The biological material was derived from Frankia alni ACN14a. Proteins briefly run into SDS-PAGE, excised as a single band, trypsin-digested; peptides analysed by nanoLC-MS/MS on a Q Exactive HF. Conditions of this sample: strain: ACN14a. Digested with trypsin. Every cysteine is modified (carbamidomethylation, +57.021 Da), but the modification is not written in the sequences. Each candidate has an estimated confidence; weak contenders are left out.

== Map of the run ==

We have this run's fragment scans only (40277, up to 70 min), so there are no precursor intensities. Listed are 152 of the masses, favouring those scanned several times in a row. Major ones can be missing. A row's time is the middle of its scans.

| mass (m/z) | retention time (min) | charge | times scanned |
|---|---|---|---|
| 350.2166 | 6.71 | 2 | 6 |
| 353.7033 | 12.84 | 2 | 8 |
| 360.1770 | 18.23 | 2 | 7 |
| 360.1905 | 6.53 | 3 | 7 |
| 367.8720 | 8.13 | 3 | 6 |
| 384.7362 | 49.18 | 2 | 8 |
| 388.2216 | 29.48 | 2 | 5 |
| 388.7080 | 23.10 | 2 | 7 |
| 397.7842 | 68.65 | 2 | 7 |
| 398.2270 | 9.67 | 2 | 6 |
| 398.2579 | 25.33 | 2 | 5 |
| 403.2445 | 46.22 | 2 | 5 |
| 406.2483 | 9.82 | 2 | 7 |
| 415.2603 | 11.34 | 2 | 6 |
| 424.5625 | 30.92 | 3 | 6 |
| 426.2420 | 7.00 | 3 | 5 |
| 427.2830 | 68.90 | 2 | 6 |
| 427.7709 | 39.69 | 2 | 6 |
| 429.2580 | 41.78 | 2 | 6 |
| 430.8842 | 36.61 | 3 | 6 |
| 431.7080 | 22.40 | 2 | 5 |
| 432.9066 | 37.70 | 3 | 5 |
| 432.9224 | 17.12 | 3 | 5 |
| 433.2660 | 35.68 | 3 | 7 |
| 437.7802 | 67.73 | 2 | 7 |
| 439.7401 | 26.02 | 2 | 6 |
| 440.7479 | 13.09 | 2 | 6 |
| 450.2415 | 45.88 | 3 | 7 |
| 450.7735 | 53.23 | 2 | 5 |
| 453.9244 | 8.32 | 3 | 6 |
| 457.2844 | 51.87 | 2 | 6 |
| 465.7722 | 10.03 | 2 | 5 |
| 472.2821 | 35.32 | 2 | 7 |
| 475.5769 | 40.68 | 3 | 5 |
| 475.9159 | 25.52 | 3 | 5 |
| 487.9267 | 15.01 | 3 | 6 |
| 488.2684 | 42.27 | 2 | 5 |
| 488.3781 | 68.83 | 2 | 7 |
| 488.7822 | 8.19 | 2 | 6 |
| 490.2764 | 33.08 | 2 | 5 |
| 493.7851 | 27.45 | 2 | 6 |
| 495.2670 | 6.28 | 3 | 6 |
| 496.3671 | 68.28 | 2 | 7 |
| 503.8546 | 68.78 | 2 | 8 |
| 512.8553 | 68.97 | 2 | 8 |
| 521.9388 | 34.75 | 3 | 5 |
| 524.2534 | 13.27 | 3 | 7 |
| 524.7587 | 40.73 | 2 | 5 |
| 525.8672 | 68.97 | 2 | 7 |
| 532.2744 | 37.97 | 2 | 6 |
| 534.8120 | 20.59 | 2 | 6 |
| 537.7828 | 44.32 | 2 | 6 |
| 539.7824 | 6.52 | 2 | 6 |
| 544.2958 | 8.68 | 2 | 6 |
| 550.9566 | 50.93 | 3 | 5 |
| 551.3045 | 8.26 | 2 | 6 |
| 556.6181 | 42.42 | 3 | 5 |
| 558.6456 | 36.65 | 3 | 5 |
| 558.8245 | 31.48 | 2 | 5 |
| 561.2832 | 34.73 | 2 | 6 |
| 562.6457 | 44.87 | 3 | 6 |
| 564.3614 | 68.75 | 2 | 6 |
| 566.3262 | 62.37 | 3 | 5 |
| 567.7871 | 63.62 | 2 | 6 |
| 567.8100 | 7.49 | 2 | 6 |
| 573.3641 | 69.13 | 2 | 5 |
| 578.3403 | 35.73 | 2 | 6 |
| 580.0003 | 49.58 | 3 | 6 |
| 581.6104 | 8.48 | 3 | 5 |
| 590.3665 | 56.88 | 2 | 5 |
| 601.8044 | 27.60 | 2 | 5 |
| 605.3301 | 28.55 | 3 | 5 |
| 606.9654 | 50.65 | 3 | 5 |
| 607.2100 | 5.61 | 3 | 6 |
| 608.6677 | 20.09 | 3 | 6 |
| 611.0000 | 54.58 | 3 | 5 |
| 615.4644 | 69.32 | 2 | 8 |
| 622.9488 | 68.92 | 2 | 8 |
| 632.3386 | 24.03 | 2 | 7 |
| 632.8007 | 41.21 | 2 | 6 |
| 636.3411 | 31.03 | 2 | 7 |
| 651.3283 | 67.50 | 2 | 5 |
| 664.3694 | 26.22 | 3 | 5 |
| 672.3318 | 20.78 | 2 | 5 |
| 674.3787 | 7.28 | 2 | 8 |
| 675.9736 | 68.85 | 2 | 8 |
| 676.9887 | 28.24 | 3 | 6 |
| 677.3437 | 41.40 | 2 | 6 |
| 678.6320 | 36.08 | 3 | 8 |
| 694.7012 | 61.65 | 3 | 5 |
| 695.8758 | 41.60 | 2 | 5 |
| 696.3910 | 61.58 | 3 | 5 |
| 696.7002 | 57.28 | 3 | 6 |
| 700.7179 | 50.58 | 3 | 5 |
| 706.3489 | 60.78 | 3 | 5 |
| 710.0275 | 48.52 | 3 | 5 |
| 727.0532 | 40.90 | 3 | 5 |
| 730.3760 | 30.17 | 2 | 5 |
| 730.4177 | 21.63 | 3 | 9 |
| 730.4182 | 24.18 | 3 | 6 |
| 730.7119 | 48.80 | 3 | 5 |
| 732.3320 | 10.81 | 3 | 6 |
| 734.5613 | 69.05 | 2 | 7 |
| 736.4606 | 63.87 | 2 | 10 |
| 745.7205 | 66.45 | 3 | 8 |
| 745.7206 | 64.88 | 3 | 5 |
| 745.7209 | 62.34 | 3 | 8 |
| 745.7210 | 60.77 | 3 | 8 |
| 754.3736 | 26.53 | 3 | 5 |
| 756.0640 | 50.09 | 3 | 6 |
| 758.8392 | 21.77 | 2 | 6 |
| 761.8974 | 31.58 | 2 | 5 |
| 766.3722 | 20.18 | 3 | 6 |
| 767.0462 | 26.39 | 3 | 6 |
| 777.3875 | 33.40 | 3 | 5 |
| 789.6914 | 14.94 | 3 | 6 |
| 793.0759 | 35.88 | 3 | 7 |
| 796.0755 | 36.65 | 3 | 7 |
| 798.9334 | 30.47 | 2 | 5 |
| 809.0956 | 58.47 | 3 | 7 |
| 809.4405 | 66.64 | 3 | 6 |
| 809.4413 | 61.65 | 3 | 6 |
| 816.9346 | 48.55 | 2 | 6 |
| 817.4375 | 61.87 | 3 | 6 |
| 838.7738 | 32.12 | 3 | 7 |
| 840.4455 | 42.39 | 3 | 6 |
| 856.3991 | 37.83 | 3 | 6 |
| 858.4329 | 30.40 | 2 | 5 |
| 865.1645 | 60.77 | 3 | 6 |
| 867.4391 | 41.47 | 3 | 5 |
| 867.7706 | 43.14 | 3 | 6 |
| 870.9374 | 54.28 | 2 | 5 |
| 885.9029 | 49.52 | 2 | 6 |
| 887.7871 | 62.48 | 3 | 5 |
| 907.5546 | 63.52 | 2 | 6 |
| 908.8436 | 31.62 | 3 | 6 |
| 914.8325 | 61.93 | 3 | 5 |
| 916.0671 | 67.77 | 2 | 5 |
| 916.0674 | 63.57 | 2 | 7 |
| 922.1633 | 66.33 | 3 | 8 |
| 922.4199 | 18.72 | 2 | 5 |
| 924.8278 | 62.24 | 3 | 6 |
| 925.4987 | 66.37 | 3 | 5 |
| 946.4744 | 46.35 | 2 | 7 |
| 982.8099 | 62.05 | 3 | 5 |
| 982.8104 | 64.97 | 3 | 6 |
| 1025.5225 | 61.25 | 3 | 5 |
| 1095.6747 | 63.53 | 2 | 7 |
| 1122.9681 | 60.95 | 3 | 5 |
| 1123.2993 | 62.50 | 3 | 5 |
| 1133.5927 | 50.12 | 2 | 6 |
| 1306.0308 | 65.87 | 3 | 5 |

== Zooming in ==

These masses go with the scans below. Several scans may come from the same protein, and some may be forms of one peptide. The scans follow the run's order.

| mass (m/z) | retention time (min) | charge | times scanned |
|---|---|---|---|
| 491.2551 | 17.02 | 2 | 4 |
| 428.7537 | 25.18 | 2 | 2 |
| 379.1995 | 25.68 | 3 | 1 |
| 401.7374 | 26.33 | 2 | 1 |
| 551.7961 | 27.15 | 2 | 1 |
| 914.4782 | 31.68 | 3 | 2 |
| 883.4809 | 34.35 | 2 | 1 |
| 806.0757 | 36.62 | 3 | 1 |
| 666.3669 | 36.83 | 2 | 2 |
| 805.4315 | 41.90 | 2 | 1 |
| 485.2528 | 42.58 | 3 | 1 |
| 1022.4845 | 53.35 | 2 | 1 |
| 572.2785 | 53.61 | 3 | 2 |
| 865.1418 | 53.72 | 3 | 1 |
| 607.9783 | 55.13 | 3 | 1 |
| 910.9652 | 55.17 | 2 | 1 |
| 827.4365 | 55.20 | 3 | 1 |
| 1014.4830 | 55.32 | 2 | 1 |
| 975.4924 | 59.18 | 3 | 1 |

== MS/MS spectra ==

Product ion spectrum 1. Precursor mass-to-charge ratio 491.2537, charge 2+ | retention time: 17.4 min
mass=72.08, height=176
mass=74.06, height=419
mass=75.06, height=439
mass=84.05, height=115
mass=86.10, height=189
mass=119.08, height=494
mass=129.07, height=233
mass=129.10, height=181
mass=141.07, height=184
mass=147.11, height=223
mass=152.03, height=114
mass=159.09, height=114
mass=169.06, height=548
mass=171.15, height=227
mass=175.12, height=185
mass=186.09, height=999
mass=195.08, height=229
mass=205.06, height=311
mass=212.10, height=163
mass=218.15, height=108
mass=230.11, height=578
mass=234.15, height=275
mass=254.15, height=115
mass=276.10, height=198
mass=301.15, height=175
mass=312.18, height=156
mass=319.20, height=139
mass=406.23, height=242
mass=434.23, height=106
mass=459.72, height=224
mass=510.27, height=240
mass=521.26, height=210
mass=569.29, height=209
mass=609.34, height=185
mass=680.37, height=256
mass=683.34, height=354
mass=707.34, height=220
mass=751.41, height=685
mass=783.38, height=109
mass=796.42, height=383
Identified fragments: 147.11: y1; 218.15: y2; 319.20: y3; 406.23: y4; 569.29: y5; 683.34: y6; 796.42: y7; 186.09: b2; 129.10: y1-H2O; 169.06: b2-NH3; 74.06: imm. T; 84.05: imm. Q-NH3; 86.10: imm. L/I
Putative IDs:
  GQLNYSTAK 0.99
Source protein: Short chain dehydrogenase (FRAAL3460, Q0RK55)
Likely interfering peptide: TQAAVYATR [z=2] - 175.12: y1; 230.11: b2; 301.15: b3; 510.27: y4; 609.34: y5; 680.37: y6; 751.41: y7

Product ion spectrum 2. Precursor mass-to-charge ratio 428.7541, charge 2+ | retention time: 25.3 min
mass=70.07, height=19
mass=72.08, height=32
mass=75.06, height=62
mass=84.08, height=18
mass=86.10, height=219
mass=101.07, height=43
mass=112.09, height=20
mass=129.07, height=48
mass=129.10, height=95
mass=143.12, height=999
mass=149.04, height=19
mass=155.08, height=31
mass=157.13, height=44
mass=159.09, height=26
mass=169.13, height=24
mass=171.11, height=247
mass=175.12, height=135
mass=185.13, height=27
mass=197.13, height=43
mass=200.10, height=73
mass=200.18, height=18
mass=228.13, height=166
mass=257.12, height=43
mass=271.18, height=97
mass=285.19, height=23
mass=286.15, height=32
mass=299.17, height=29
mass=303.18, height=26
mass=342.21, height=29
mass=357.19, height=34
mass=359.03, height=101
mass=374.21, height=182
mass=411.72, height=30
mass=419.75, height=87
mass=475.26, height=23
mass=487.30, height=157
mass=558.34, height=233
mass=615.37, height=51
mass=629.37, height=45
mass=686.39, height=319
Identified fragments: 175.12: y1; 303.18: y2; 374.21: y3; 487.30: y4; 558.34: y5; 629.37: y6; 686.39: y7; 171.11: b2; 228.13: b3; 299.17: b4; 286.15: y2-NH3; 357.19: y3-NH3; 143.12: a2; 419.75: prec-H2O 2+; 129.07: int(GA); 157.13: int(AI-CO); 185.13: int(AI); 200.10: int(AQ); 86.10: imm. L/I; 101.07: imm. Q; 112.09: imm. R-NH3
Putative IDs:
  GIGAAIAQR 0.99
Source protein: Short chain dehydrogenase (FRAAL3460, Q0RK55)

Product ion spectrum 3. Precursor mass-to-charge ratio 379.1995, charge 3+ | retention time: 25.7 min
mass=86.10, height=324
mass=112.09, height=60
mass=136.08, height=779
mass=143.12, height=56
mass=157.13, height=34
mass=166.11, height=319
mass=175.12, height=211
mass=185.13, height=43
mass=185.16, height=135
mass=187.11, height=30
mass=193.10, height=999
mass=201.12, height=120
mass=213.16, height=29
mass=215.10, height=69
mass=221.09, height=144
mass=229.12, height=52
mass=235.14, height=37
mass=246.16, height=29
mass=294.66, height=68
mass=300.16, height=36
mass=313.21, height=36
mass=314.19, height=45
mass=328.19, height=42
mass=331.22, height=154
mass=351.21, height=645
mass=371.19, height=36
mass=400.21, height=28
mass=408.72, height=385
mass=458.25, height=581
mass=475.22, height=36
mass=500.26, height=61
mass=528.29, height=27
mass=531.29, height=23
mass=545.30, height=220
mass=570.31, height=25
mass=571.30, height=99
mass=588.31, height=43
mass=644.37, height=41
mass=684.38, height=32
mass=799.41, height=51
Identified fragments: 175.12: y1; 331.22: y2; 166.11: y2 2+; 294.66: y5 2+; 351.21: y6 2+; 408.72: y7 2+; 458.25: y8 2+; 221.09: b2; 313.21: y2-H2O; 314.19: y2-NH3; 500.26: y4-NH3; 570.31: y5-H2O; 571.30: y5-NH3; 684.38: y6-NH3; 400.21: y7-NH3 2+; 193.10: a2; 157.13: int(LA-CO); 185.13: int(LA); 187.11: int(VD-CO); 201.12: int(DL-CO); 215.10: int(VD); 229.12: int(DL); 300.16: int(DLA); 328.19: int(VDL); 86.10: imm. L/I; 112.09: imm. R-NH3; 136.08: imm. Y
Putative IDs:
  GYVDLAADRR 0.99
Source protein: Hydrolase (FRAAL3995, Q0RIN1)

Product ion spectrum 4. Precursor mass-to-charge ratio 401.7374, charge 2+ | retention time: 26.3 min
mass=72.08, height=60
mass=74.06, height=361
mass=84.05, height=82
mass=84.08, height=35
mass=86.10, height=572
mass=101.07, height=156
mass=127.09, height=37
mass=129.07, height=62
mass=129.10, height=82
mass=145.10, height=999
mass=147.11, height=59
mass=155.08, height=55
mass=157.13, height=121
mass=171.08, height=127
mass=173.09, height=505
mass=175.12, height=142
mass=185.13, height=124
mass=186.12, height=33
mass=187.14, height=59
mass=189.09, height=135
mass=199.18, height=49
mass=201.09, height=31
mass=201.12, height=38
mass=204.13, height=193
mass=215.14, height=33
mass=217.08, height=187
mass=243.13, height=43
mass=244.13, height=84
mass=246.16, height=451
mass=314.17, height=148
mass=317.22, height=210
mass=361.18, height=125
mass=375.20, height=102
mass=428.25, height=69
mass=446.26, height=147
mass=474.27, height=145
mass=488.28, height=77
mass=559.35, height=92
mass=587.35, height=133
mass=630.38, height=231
Identified fragments: 147.11: y1; 204.13: y2; 317.22: y3; 446.26: y4; 559.35: y5; 630.38: y6; 173.09: b2; 244.13: b3; 129.10: y1-H2O; 186.12: y2-H2O; 428.25: y4-H2O; 155.08: b2-H2O; 74.06: a1; 145.10: a2; 157.13: int(AI-CO); 185.13: int(AI); 215.14: int(IE-CO); 243.13: int(IE); 314.17: int(AIE); 84.05: imm. E-H2O; 84.08: imm. K-NH3; 86.10: imm. L/I
Putative IDs:
  TAAIELGK 0.99
Source protein: Short chain dehydrogenase (FRAAL3460, Q0RK55)

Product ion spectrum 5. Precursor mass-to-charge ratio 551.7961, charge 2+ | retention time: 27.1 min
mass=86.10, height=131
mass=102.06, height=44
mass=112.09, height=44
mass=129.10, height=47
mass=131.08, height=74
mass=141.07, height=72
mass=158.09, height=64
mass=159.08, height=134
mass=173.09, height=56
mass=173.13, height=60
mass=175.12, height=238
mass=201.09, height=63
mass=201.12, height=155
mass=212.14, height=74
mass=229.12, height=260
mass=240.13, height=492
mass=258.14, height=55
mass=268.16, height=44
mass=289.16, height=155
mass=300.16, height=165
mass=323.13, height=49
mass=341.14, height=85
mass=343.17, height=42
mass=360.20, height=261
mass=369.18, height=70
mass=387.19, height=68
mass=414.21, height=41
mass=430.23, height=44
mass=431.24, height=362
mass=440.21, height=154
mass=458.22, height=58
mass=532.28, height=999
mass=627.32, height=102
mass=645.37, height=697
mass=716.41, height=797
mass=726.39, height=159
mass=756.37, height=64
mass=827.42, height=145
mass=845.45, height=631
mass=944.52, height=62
Identified fragments: 175.12: y1; 289.16: y3; 360.20: y4; 431.24: y5; 532.28: y6; 645.37: y7; 716.41: y8; 845.45: y9; 944.52: y10; 159.08: b2; 258.14: b3; 387.19: b4; 458.22: b5; 158.09: y1-NH3; 343.17: y4-NH3; 414.21: y5-NH3; 141.07: b2-H2O; 240.13: b3-H2O; 369.18: b4-H2O; 440.21: b5-H2O; 131.08: a2; 430.23: a5; 173.09: int(TA); 173.13: int(TV-CO); 201.09: int(EA); 201.12: int(TV); 229.12: int(VE); 300.16: int(VEA); 86.10: imm. L/I; 102.06: imm. E; 112.09: imm. R-NH3
Putative IDs:
  GTVEAITAAGGR 0.99
Source protein: Short chain dehydrogenase (FRAAL3460, Q0RK55)

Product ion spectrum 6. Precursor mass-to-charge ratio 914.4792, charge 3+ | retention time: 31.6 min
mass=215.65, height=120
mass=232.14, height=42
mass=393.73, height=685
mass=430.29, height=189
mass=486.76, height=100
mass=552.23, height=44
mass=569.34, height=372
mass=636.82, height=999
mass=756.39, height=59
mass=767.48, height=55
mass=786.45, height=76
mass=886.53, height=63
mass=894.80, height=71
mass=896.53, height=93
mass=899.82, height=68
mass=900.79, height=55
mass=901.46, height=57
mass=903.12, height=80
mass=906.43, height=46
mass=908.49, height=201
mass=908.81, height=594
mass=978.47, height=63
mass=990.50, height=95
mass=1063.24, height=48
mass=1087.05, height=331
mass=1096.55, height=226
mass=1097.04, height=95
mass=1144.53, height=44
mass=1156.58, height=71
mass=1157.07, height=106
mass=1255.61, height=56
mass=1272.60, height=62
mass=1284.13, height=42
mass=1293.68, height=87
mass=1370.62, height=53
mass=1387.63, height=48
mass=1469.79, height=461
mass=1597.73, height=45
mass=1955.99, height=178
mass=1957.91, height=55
Identified fragments: none made
Putative IDs: unknown

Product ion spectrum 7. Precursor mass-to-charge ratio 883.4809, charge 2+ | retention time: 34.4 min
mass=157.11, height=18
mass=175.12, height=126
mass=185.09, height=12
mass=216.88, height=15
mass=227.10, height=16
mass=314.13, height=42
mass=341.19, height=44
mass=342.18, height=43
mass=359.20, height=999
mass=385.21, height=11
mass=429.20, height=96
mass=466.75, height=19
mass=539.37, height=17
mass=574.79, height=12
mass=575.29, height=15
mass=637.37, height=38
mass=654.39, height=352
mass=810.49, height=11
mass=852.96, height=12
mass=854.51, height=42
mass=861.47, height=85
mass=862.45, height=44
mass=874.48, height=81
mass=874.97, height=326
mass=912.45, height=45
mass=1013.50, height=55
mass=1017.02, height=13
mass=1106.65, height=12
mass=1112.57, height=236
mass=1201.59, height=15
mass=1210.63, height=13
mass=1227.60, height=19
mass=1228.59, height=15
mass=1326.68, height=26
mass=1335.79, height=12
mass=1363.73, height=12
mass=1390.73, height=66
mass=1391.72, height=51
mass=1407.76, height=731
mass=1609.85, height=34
Identified fragments: 175.12: y1; 359.20: y3; 912.45: y8; 1013.50: y9; 1112.57: y10; 1227.60: y11; 1609.85: y15; 539.37: b5; 654.39: b6; 854.51: b8; 1407.76: b13; 157.11: y1-H2O; 341.19: y3-H2O; 342.18: y3-NH3; 637.37: b6-NH3; 1390.73: b13-NH3; 874.48: prec-H2O 2+; 874.97: prec-NH3 2+; 185.09: int(PS)
Putative IDs:
  RAVIVDVTPQVNDPSR 0.99
Source protein: Hydrolase (FRAAL3995, Q0RIN1)

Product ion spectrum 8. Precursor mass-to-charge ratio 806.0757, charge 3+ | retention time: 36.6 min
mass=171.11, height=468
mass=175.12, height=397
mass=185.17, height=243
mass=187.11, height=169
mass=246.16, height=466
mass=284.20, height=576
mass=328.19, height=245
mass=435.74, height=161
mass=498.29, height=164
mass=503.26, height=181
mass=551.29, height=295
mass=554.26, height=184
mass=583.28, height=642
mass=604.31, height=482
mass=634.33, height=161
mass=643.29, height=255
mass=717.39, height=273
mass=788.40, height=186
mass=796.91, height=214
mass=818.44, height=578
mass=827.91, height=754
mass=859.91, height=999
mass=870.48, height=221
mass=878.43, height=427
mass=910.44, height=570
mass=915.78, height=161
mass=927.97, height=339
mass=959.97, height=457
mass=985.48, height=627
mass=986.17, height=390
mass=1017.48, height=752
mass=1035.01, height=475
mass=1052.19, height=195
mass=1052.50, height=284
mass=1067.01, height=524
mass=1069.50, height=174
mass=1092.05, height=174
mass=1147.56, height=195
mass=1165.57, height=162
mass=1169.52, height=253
Identified fragments: 175.12: y1; 1165.57: y10; 583.28: y10 2+; 859.91: y15 2+; 910.44: y16 2+; 959.97: y17 2+; 1017.48: y18 2+; 1067.01: y19 2+; 171.11: b2; 284.20: b3; 498.29: b5; 1147.56: y10-H2O; 551.29: y10-CH4SO 2+; 827.91: y15-CH4SO 2+; 878.43: y16-CH4SO 2+; 927.97: y17-CH4SO 2+; 985.48: y18-CH4SO 2+; 1035.01: y19-CH4SO 2+; 328.19: int(IVD); 554.26: int(PQVND)
Putative IDs:
  AVIVDVTPQVNDPSRTM(ox)TTAER 0.90
Source protein: Hydrolase (FRAAL3995, Q0RIN1)

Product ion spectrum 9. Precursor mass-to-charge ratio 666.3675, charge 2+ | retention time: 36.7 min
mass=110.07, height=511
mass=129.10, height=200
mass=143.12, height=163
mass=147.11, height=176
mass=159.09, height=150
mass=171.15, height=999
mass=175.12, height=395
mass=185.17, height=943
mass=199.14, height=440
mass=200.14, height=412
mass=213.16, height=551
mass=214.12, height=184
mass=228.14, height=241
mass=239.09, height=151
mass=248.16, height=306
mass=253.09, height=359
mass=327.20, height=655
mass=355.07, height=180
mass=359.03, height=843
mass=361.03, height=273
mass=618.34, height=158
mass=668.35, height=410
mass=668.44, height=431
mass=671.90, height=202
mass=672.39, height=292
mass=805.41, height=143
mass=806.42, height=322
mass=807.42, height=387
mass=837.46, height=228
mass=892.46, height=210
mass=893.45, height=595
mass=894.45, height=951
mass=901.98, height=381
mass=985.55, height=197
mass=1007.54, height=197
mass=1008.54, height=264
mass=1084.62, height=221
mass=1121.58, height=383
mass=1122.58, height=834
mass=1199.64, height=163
Identified fragments: 175.12: y1; 805.41: y8; 213.16: b2; 327.20: b3; 185.17: a2
Putative IDs:
  IVNLSSTSALGNR 0.90
Source protein: Short chain dehydrogenase (FRAAL3460, Q0RK55)

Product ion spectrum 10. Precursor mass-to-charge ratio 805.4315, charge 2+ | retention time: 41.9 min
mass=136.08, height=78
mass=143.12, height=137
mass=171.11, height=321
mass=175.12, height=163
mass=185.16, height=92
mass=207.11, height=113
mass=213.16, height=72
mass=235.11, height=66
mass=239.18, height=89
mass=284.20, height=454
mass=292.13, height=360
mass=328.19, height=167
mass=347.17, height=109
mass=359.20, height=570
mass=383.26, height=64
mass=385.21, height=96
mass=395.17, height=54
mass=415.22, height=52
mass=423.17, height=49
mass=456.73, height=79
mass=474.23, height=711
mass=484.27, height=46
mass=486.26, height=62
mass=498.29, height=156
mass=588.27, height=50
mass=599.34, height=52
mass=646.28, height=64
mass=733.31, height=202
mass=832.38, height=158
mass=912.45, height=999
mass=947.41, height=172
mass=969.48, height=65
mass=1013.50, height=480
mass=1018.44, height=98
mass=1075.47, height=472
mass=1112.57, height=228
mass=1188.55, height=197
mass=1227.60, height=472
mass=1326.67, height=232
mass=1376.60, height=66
Relative to scan 7, the neutral mass is about 156.10 Da lighter. Shared peaks include scan 7's y1, y3, y8, y9, y10 and y11. Moved by the same mass: that scan's b5 to 383.26 (b4 here), b6 to 498.29 (b5 here).
Identified fragments: 175.12: y1; 359.20: y3; 474.23: y4; 588.27: y5; 912.45: y8; 456.73: y8 2+; 1013.50: y9; 1112.57: y10; 1227.60: y11; 1326.67: y12; 171.11: b2; 284.20: b3; 383.26: b4; 498.29: b5; 143.12: a2; 185.16: int(VI-CO); 213.16: int(VI); 328.19: int(IVD); 415.22: int(VDVT)
Putative IDs:
  AVIVDVTPQVNDPSR 0.99
Source protein: Hydrolase (FRAAL3995, Q0RIN1)
Likely interfering peptide: AYGMLGADVSGDPSDR [z=2] - 235.11: b2; 292.13: b3; 423.17: b4; 646.28: y6; 733.31: y7; 832.38: y8; 947.41: y9; 1018.44: y10; 1075.47: y11; 1188.55: y12

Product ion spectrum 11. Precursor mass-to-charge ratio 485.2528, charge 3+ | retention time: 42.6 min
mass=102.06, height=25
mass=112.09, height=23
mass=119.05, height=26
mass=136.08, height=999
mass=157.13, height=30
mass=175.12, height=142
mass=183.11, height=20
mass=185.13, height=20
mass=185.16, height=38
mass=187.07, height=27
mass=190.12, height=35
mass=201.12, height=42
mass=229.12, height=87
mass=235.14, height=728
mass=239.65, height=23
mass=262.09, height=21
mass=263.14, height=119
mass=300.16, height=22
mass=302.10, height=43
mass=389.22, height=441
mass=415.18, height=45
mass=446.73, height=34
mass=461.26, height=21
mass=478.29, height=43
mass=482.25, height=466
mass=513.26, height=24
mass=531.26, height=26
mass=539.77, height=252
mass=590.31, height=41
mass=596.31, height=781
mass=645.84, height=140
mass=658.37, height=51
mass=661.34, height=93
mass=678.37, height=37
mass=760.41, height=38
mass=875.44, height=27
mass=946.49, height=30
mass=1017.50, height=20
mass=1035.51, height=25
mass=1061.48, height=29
Identified fragments: 175.12: y1; 478.29: y3; 239.65: y3 2+; 678.37: y5; 389.22: y6 2+; 446.73: y7 2+; 482.25: y8 2+; 539.77: y9 2+; 596.31: y10 2+; 645.84: y11 2+; 263.14: b2; 461.26: y3-NH3; 590.31: y4-NH3; 661.34: y5-NH3; 760.41: y6-NH3; 875.44: y7-NH3; 531.26: y9-NH3 2+; 235.14: a2; 187.07: int(DA); 201.12: int(LD-CO); 229.12: int(LD); 300.16: int(LDA); 302.10: int(DAD); 415.18: int(LDAD); 102.06: imm. E; 112.09: imm. R-NH3; 136.08: imm. Y
Putative IDs:
  YVLDADVAEFRR 0.99
Source protein: Hydrolase (FRAAL3995, Q0RIN1)

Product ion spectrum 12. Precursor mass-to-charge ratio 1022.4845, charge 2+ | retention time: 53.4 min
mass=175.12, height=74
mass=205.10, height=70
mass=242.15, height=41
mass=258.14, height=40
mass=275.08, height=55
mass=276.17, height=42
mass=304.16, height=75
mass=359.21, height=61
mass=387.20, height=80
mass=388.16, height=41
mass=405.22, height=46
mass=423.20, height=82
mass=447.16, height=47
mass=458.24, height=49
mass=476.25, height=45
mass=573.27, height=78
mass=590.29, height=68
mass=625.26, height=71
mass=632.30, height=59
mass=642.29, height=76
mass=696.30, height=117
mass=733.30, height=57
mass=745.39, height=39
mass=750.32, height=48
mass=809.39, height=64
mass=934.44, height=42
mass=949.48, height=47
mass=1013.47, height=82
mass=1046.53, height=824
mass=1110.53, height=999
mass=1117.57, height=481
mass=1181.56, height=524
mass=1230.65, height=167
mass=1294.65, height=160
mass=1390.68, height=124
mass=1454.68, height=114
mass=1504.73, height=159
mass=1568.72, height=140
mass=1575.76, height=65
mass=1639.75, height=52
Identified fragments: 175.12: y1; 276.17: y2; 423.20: y3; 625.26: y5; 696.30: y6; 809.39: y7; 1013.47: y9; 1110.53: y10; 1181.56: y11; 1294.65: y12; 1454.68: y13; 1568.72: y14; 1639.75: y15; 205.10: b2; 304.16: b3; 405.22: b4; 476.25: b5; 590.29: b6; 750.32: b7; 934.44: b9; 632.30: y6-CH4SO; 745.39: y7-CH4SO; 949.48: y9-CH4SO; 1046.53: y10-CH4SO; 1117.57: y11-CH4SO; 1230.65: y12-CH4SO; 1390.68: y13-CH4SO; 1504.73: y14-CH4SO; 1575.76: y15-CH4SO; 387.20: b4-H2O; 458.24: b5-H2O; 573.27: b6-NH3; 733.30: b7-NH3; 258.14: int(GVT); 275.08: int(NC); 388.16: int(NCI); 447.16: int(TANC)
Putative IDs:
  FGVTANCIAPGFIASDM(ox)TR 0.99
Source protein: Short chain dehydrogenase (FRAAL3460, Q0RK55)

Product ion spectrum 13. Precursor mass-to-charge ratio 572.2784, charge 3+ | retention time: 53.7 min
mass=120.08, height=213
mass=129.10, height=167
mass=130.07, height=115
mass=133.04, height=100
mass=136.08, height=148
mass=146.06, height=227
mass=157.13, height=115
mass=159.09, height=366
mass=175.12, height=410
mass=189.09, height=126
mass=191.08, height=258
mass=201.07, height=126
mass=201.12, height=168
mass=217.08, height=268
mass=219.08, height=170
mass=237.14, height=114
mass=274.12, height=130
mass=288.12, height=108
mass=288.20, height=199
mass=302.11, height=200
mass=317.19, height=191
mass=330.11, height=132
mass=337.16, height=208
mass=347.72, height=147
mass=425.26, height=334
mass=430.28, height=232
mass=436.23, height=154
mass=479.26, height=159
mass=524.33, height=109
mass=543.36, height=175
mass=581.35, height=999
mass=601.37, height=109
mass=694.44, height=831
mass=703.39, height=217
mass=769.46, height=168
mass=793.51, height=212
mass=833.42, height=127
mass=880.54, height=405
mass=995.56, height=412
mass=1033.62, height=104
Identified fragments: 175.12: y1; 288.20: y2; 425.26: y3; 524.33: y4; 581.35: y5; 694.44: y6; 347.72: y6 2+; 793.51: y7; 880.54: y8; 995.56: y9; 219.08: b2; 201.07: b2-H2O; 330.11: b3-H2O; 191.08: a2; 189.09: int(SE-CO); 217.08: int(SE); 237.14: int(VH); 274.12: int(DW-CO); 288.12: int(SEA); 302.11: int(DW); 159.09: imm. W
Putative IDs:
  MSEADWDSVIGVHLR 0.99
Source protein: Short chain dehydrogenase (FRAAL3460, Q0RK55)

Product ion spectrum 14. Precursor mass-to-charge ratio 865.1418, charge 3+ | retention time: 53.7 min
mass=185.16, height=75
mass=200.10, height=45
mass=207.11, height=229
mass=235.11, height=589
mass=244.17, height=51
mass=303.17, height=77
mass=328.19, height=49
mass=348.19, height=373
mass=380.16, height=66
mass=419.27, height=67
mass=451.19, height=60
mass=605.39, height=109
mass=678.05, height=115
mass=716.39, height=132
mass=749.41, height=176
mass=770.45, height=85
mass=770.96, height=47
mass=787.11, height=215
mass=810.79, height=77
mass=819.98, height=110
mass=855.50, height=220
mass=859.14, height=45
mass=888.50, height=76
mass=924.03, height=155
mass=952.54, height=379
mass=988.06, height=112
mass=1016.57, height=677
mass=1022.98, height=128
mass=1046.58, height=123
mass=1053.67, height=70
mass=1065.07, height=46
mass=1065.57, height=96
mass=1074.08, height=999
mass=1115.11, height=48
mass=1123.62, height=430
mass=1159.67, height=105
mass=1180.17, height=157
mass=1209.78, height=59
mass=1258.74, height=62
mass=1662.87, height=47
Identified fragments: 1053.67: y9; 1209.78: y10; 605.39: y10 2+; 770.45: y13 2+; 819.98: y14 2+; 855.50: y15 2+; 924.03: y16 2+; 952.54: y17 2+; 988.06: y18 2+; 1016.57: y19 2+; 1074.08: y20 2+; 1123.62: y21 2+; 749.41: y21 3+; 1180.17: y22 2+; 787.11: y22 3+; 810.79: y23 3+; 235.11: b2; 348.19: b3; 1065.07: y20-H2O 2+; 1065.57: y20-NH3 2+; 1115.11: y21-NH3 2+; 207.11: a2; 859.14: prec-H2O 3+; 328.19: int(LVD)
Putative IDs:
  YALVDGAGHAVQSDRPLELVTLIR 0.99
Source protein: Hydrolase (FRAAL3995, Q0RIN1)
Likely interfering peptide: QAAGSAVAYLGDTMVLSATTVSKQPK [z=3] - 200.10: b2; 244.17: y2; 1046.58: y10; 1159.67: y11; 1258.74: y12; 1662.87: y16

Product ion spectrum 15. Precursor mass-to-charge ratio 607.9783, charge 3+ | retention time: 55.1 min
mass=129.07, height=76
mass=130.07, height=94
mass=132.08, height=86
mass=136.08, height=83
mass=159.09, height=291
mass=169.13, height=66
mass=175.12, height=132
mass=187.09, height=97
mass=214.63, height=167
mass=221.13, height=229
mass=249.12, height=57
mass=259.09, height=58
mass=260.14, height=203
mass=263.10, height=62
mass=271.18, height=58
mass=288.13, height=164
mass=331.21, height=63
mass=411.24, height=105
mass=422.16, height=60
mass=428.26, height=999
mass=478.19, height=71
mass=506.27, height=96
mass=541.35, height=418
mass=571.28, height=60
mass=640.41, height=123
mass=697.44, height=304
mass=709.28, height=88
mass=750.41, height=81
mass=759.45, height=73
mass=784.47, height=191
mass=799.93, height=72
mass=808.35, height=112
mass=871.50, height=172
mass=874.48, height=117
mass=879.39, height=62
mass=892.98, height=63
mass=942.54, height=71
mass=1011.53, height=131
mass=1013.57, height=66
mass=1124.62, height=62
Identified fragments: 175.12: y1; 331.21: y3; 428.26: y4; 214.63: y4 2+; 541.35: y5; 271.18: y5 2+; 640.41: y6; 697.44: y7; 784.47: y8; 871.50: y9; 942.54: y10; 1013.57: y11; 288.13: b2; 709.28: b5; 808.35: b6; 879.39: b7; 411.24: y4-NH3; 260.14: a2; 259.09: int(EE); 422.16: int(EEY); 136.08: imm. Y; 159.09: imm. W
Putative IDs:
  TWEEYVAASSGVIPVGR with an M+1 precursor 0.99
Source protein: Short chain dehydrogenase (FRAAL3460, Q0RK55)

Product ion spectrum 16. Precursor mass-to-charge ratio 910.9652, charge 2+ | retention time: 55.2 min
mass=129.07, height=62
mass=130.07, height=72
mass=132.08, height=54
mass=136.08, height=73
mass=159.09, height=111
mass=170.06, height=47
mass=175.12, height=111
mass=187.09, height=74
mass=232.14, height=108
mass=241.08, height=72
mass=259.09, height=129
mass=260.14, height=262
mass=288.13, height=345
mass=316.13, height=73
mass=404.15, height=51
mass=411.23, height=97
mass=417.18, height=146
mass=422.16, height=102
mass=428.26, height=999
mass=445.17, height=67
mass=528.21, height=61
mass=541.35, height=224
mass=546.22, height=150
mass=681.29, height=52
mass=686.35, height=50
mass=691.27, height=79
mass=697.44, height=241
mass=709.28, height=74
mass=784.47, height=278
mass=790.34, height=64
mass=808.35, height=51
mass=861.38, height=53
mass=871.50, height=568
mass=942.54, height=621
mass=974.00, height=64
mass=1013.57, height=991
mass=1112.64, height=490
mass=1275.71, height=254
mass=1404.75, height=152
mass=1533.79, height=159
Identified fragments: 175.12: y1; 232.14: y2; 428.26: y4; 541.35: y5; 697.44: y7; 784.47: y8; 871.50: y9; 942.54: y10; 1013.57: y11; 1112.64: y12; 1275.71: y13; 1404.75: y14; 1533.79: y15; 288.13: b2; 417.18: b3; 546.22: b4; 709.28: b5; 808.35: b6; 411.23: y4-NH3; 528.21: b4-H2O; 691.27: b5-H2O; 790.34: b6-H2O; 861.38: b7-H2O; 260.14: a2; 681.29: a5; 241.08: int(EE-H2O); 259.09: int(EE); 316.13: int(WE); 404.15: int(EEY-H2O); 422.16: int(EEY); 136.08: imm. Y; 159.09: imm. W
Putative IDs:
  TWEEYVAASSGVIPVGR 0.99
Source protein: Short chain dehydrogenase (FRAAL3460, Q0RK55)

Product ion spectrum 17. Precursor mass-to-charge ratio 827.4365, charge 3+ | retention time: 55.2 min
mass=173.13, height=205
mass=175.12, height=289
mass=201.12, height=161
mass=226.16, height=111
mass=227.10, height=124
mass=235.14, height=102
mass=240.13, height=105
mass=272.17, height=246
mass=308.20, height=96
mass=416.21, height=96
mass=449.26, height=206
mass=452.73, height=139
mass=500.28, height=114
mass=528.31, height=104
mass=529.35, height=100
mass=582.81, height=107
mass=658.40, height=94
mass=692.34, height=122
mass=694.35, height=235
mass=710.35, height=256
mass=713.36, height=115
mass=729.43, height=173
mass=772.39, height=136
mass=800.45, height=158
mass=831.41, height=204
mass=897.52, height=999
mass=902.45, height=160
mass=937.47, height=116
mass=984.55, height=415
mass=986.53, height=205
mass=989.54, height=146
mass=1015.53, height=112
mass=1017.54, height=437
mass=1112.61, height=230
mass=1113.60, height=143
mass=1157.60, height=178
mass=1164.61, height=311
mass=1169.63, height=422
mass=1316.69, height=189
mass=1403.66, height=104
Identified fragments: 175.12: y1; 529.35: y5; 658.40: y6; 729.43: y7; 897.52: y9; 449.26: y9 2+; 984.55: y10; 1112.61: y12; 1169.63: y13; 1316.69: y14; 710.35: b6; 452.73: b8 2+; 1017.54: b9; 1164.61: b10; 582.81: b10 2+; 713.36: b13 2+; 692.34: b6-H2O; 989.54: a9; 227.10: int(PE); 240.13: int(PAA); 308.20: int(PPI)
Putative IDs:
  ERPEPTPPIFFGGASPAAELVAAR 0.99
Source protein: Alkanesulfonate monooxygenase, FMNH(2)-dependent (ssuD, Q0RGB7)

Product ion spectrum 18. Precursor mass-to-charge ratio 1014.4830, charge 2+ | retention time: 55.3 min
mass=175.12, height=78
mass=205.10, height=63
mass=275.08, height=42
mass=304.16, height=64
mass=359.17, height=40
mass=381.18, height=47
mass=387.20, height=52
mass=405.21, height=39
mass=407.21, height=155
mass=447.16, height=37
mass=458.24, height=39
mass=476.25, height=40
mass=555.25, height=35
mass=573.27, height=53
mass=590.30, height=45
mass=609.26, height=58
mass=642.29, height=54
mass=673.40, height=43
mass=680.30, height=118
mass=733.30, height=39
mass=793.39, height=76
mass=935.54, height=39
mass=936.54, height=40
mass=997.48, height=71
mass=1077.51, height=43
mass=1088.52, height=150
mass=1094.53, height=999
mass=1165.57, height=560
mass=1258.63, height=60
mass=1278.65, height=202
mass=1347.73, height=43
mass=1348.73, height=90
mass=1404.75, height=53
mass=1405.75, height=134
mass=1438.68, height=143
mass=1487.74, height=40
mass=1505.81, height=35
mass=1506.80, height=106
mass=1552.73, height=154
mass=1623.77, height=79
Against scan 12, this peptide measures about 16.00 Da lighter. Shared peaks include scan 12's b2, b3, b4, b5, b6 and y1. Shifted by that mass: that scan's y3 to 407.21, y5 to 609.26, y6 to 680.30, y7 to 793.39, y9 to 997.48.
Identified fragments: 175.12: y1; 407.21: y3; 609.26: y5; 680.30: y6; 793.39: y7; 997.48: y9; 1094.53: y10; 1165.57: y11; 1278.65: y12; 1438.68: y13; 1552.73: y14; 1623.77: y15; 205.10: b2; 304.16: b3; 405.21: b4; 476.25: b5; 590.30: b6; 1088.52: b11; 1077.51: y10-NH3; 387.20: b4-H2O; 458.24: b5-H2O; 573.27: b6-NH3; 733.30: b7-NH3; 275.08: int(NC); 447.16: int(TANC)
Putative IDs:
  FGVTANCIAPGFIASDMTR 0.99
Source protein: Short chain dehydrogenase (FRAAL3460, Q0RK55)
Likely interfering peptide: TSGYLTGPTDVYVSLAQVR [z=2] - 673.40: y6; 935.54: y8; 1347.73: y12; 1404.75: y13

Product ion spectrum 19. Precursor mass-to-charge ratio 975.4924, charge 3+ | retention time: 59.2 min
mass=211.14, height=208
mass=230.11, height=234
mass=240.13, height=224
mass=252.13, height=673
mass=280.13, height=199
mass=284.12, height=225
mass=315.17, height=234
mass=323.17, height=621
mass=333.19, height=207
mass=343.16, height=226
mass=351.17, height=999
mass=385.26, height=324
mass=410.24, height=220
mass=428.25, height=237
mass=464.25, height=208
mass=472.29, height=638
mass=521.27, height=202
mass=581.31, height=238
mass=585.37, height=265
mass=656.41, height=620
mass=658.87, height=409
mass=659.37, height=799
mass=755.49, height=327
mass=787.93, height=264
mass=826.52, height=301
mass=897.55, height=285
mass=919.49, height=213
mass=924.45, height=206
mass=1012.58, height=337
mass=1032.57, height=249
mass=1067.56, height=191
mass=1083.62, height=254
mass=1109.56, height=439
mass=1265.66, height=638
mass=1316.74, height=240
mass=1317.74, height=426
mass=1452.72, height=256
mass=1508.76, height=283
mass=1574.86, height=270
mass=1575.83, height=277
Identified fragments: 385.26: y3; 472.29: y4; 585.37: y5; 656.41: y6; 826.52: y8; 897.55: y9; 1012.58: y10; 1083.62: y11; 315.17: b4; 428.25: b5; 410.24: b5-H2O; 252.13: int(GPP)
Putative IDs:
  GSVALVSGPPTYASFEEM(ox)ADAAVALSPLR with an M+2 precursor 0.90
Source protein: Hydrolase (FRAAL3995, Q0RIN1)

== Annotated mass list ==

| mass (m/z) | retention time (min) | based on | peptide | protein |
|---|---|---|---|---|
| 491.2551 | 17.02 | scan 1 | GQLNYSTAK | Short chain dehydrogenase (Q0RK55) |
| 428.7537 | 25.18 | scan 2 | GIGAAIAQR | Short chain dehydrogenase (Q0RK55) |
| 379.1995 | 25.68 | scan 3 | GYVDLAADRR | Hydrolase (Q0RIN1) |
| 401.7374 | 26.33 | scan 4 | TAAIELGK | Short chain dehydrogenase (Q0RK55) |
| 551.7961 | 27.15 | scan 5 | GTVEAITAAGGR | Short chain dehydrogenase (Q0RK55) |
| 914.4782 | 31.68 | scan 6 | not assigned | - |
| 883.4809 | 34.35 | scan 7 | RAVIVDVTPQVNDPSR | Hydrolase (Q0RIN1) |
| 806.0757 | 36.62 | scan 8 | AVIVDVTPQVNDPSRTM(ox)TTAER | Hydrolase (Q0RIN1) |
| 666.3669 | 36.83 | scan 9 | IVNLSSTSALGNR | Short chain dehydrogenase (Q0RK55) |
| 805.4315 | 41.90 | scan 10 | AVIVDVTPQVNDPSR | Hydrolase (Q0RIN1) |
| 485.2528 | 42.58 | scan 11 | YVLDADVAEFRR | Hydrolase (Q0RIN1) |
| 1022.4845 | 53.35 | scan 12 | FGVTANCIAPGFIASDM(ox)TR | Short chain dehydrogenase (Q0RK55) |
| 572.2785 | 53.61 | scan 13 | MSEADWDSVIGVHLR | Short chain dehydrogenase (Q0RK55) |
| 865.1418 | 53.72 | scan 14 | YALVDGAGHAVQSDRPLELVTLIR | Hydrolase (Q0RIN1) |
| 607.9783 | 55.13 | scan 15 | TWEEYVAASSGVIPVGR with an M+1 precursor | Short chain dehydrogenase (Q0RK55) |
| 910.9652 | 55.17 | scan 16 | TWEEYVAASSGVIPVGR | Short chain dehydrogenase (Q0RK55) |
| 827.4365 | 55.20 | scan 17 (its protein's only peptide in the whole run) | ERPEPTPPIFFGGASPAAELVAAR | ssuD (rests on one peptide) |
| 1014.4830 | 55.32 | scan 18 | FGVTANCIAPGFIASDMTR | Short chain dehydrogenase (Q0RK55) |
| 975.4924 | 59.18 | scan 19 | GSVALVSGPPTYASFEEM(ox)ADAAVALSPLR with an M+2 precursor | Hydrolase (Q0RIN1) |

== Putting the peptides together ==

- Scans 1, 2, 4, 5, 9, 12, 13, 15, 16 and 18: 8 peptides of Short chain dehydrogenase (FRAAL3460, Q0RK55). These scans cover residues 17-25, 45-56, 102-116, 137-158, 167-193 and 202-218 of its 253 residues.
- Scans 3, 7, 8, 10, 11, 14 and 19: 7 peptides of Hydrolase (FRAAL3995, Q0RIN1). These scans cover residues 40-49, 151-202, 267-278 and 285-308 of its 314 residues.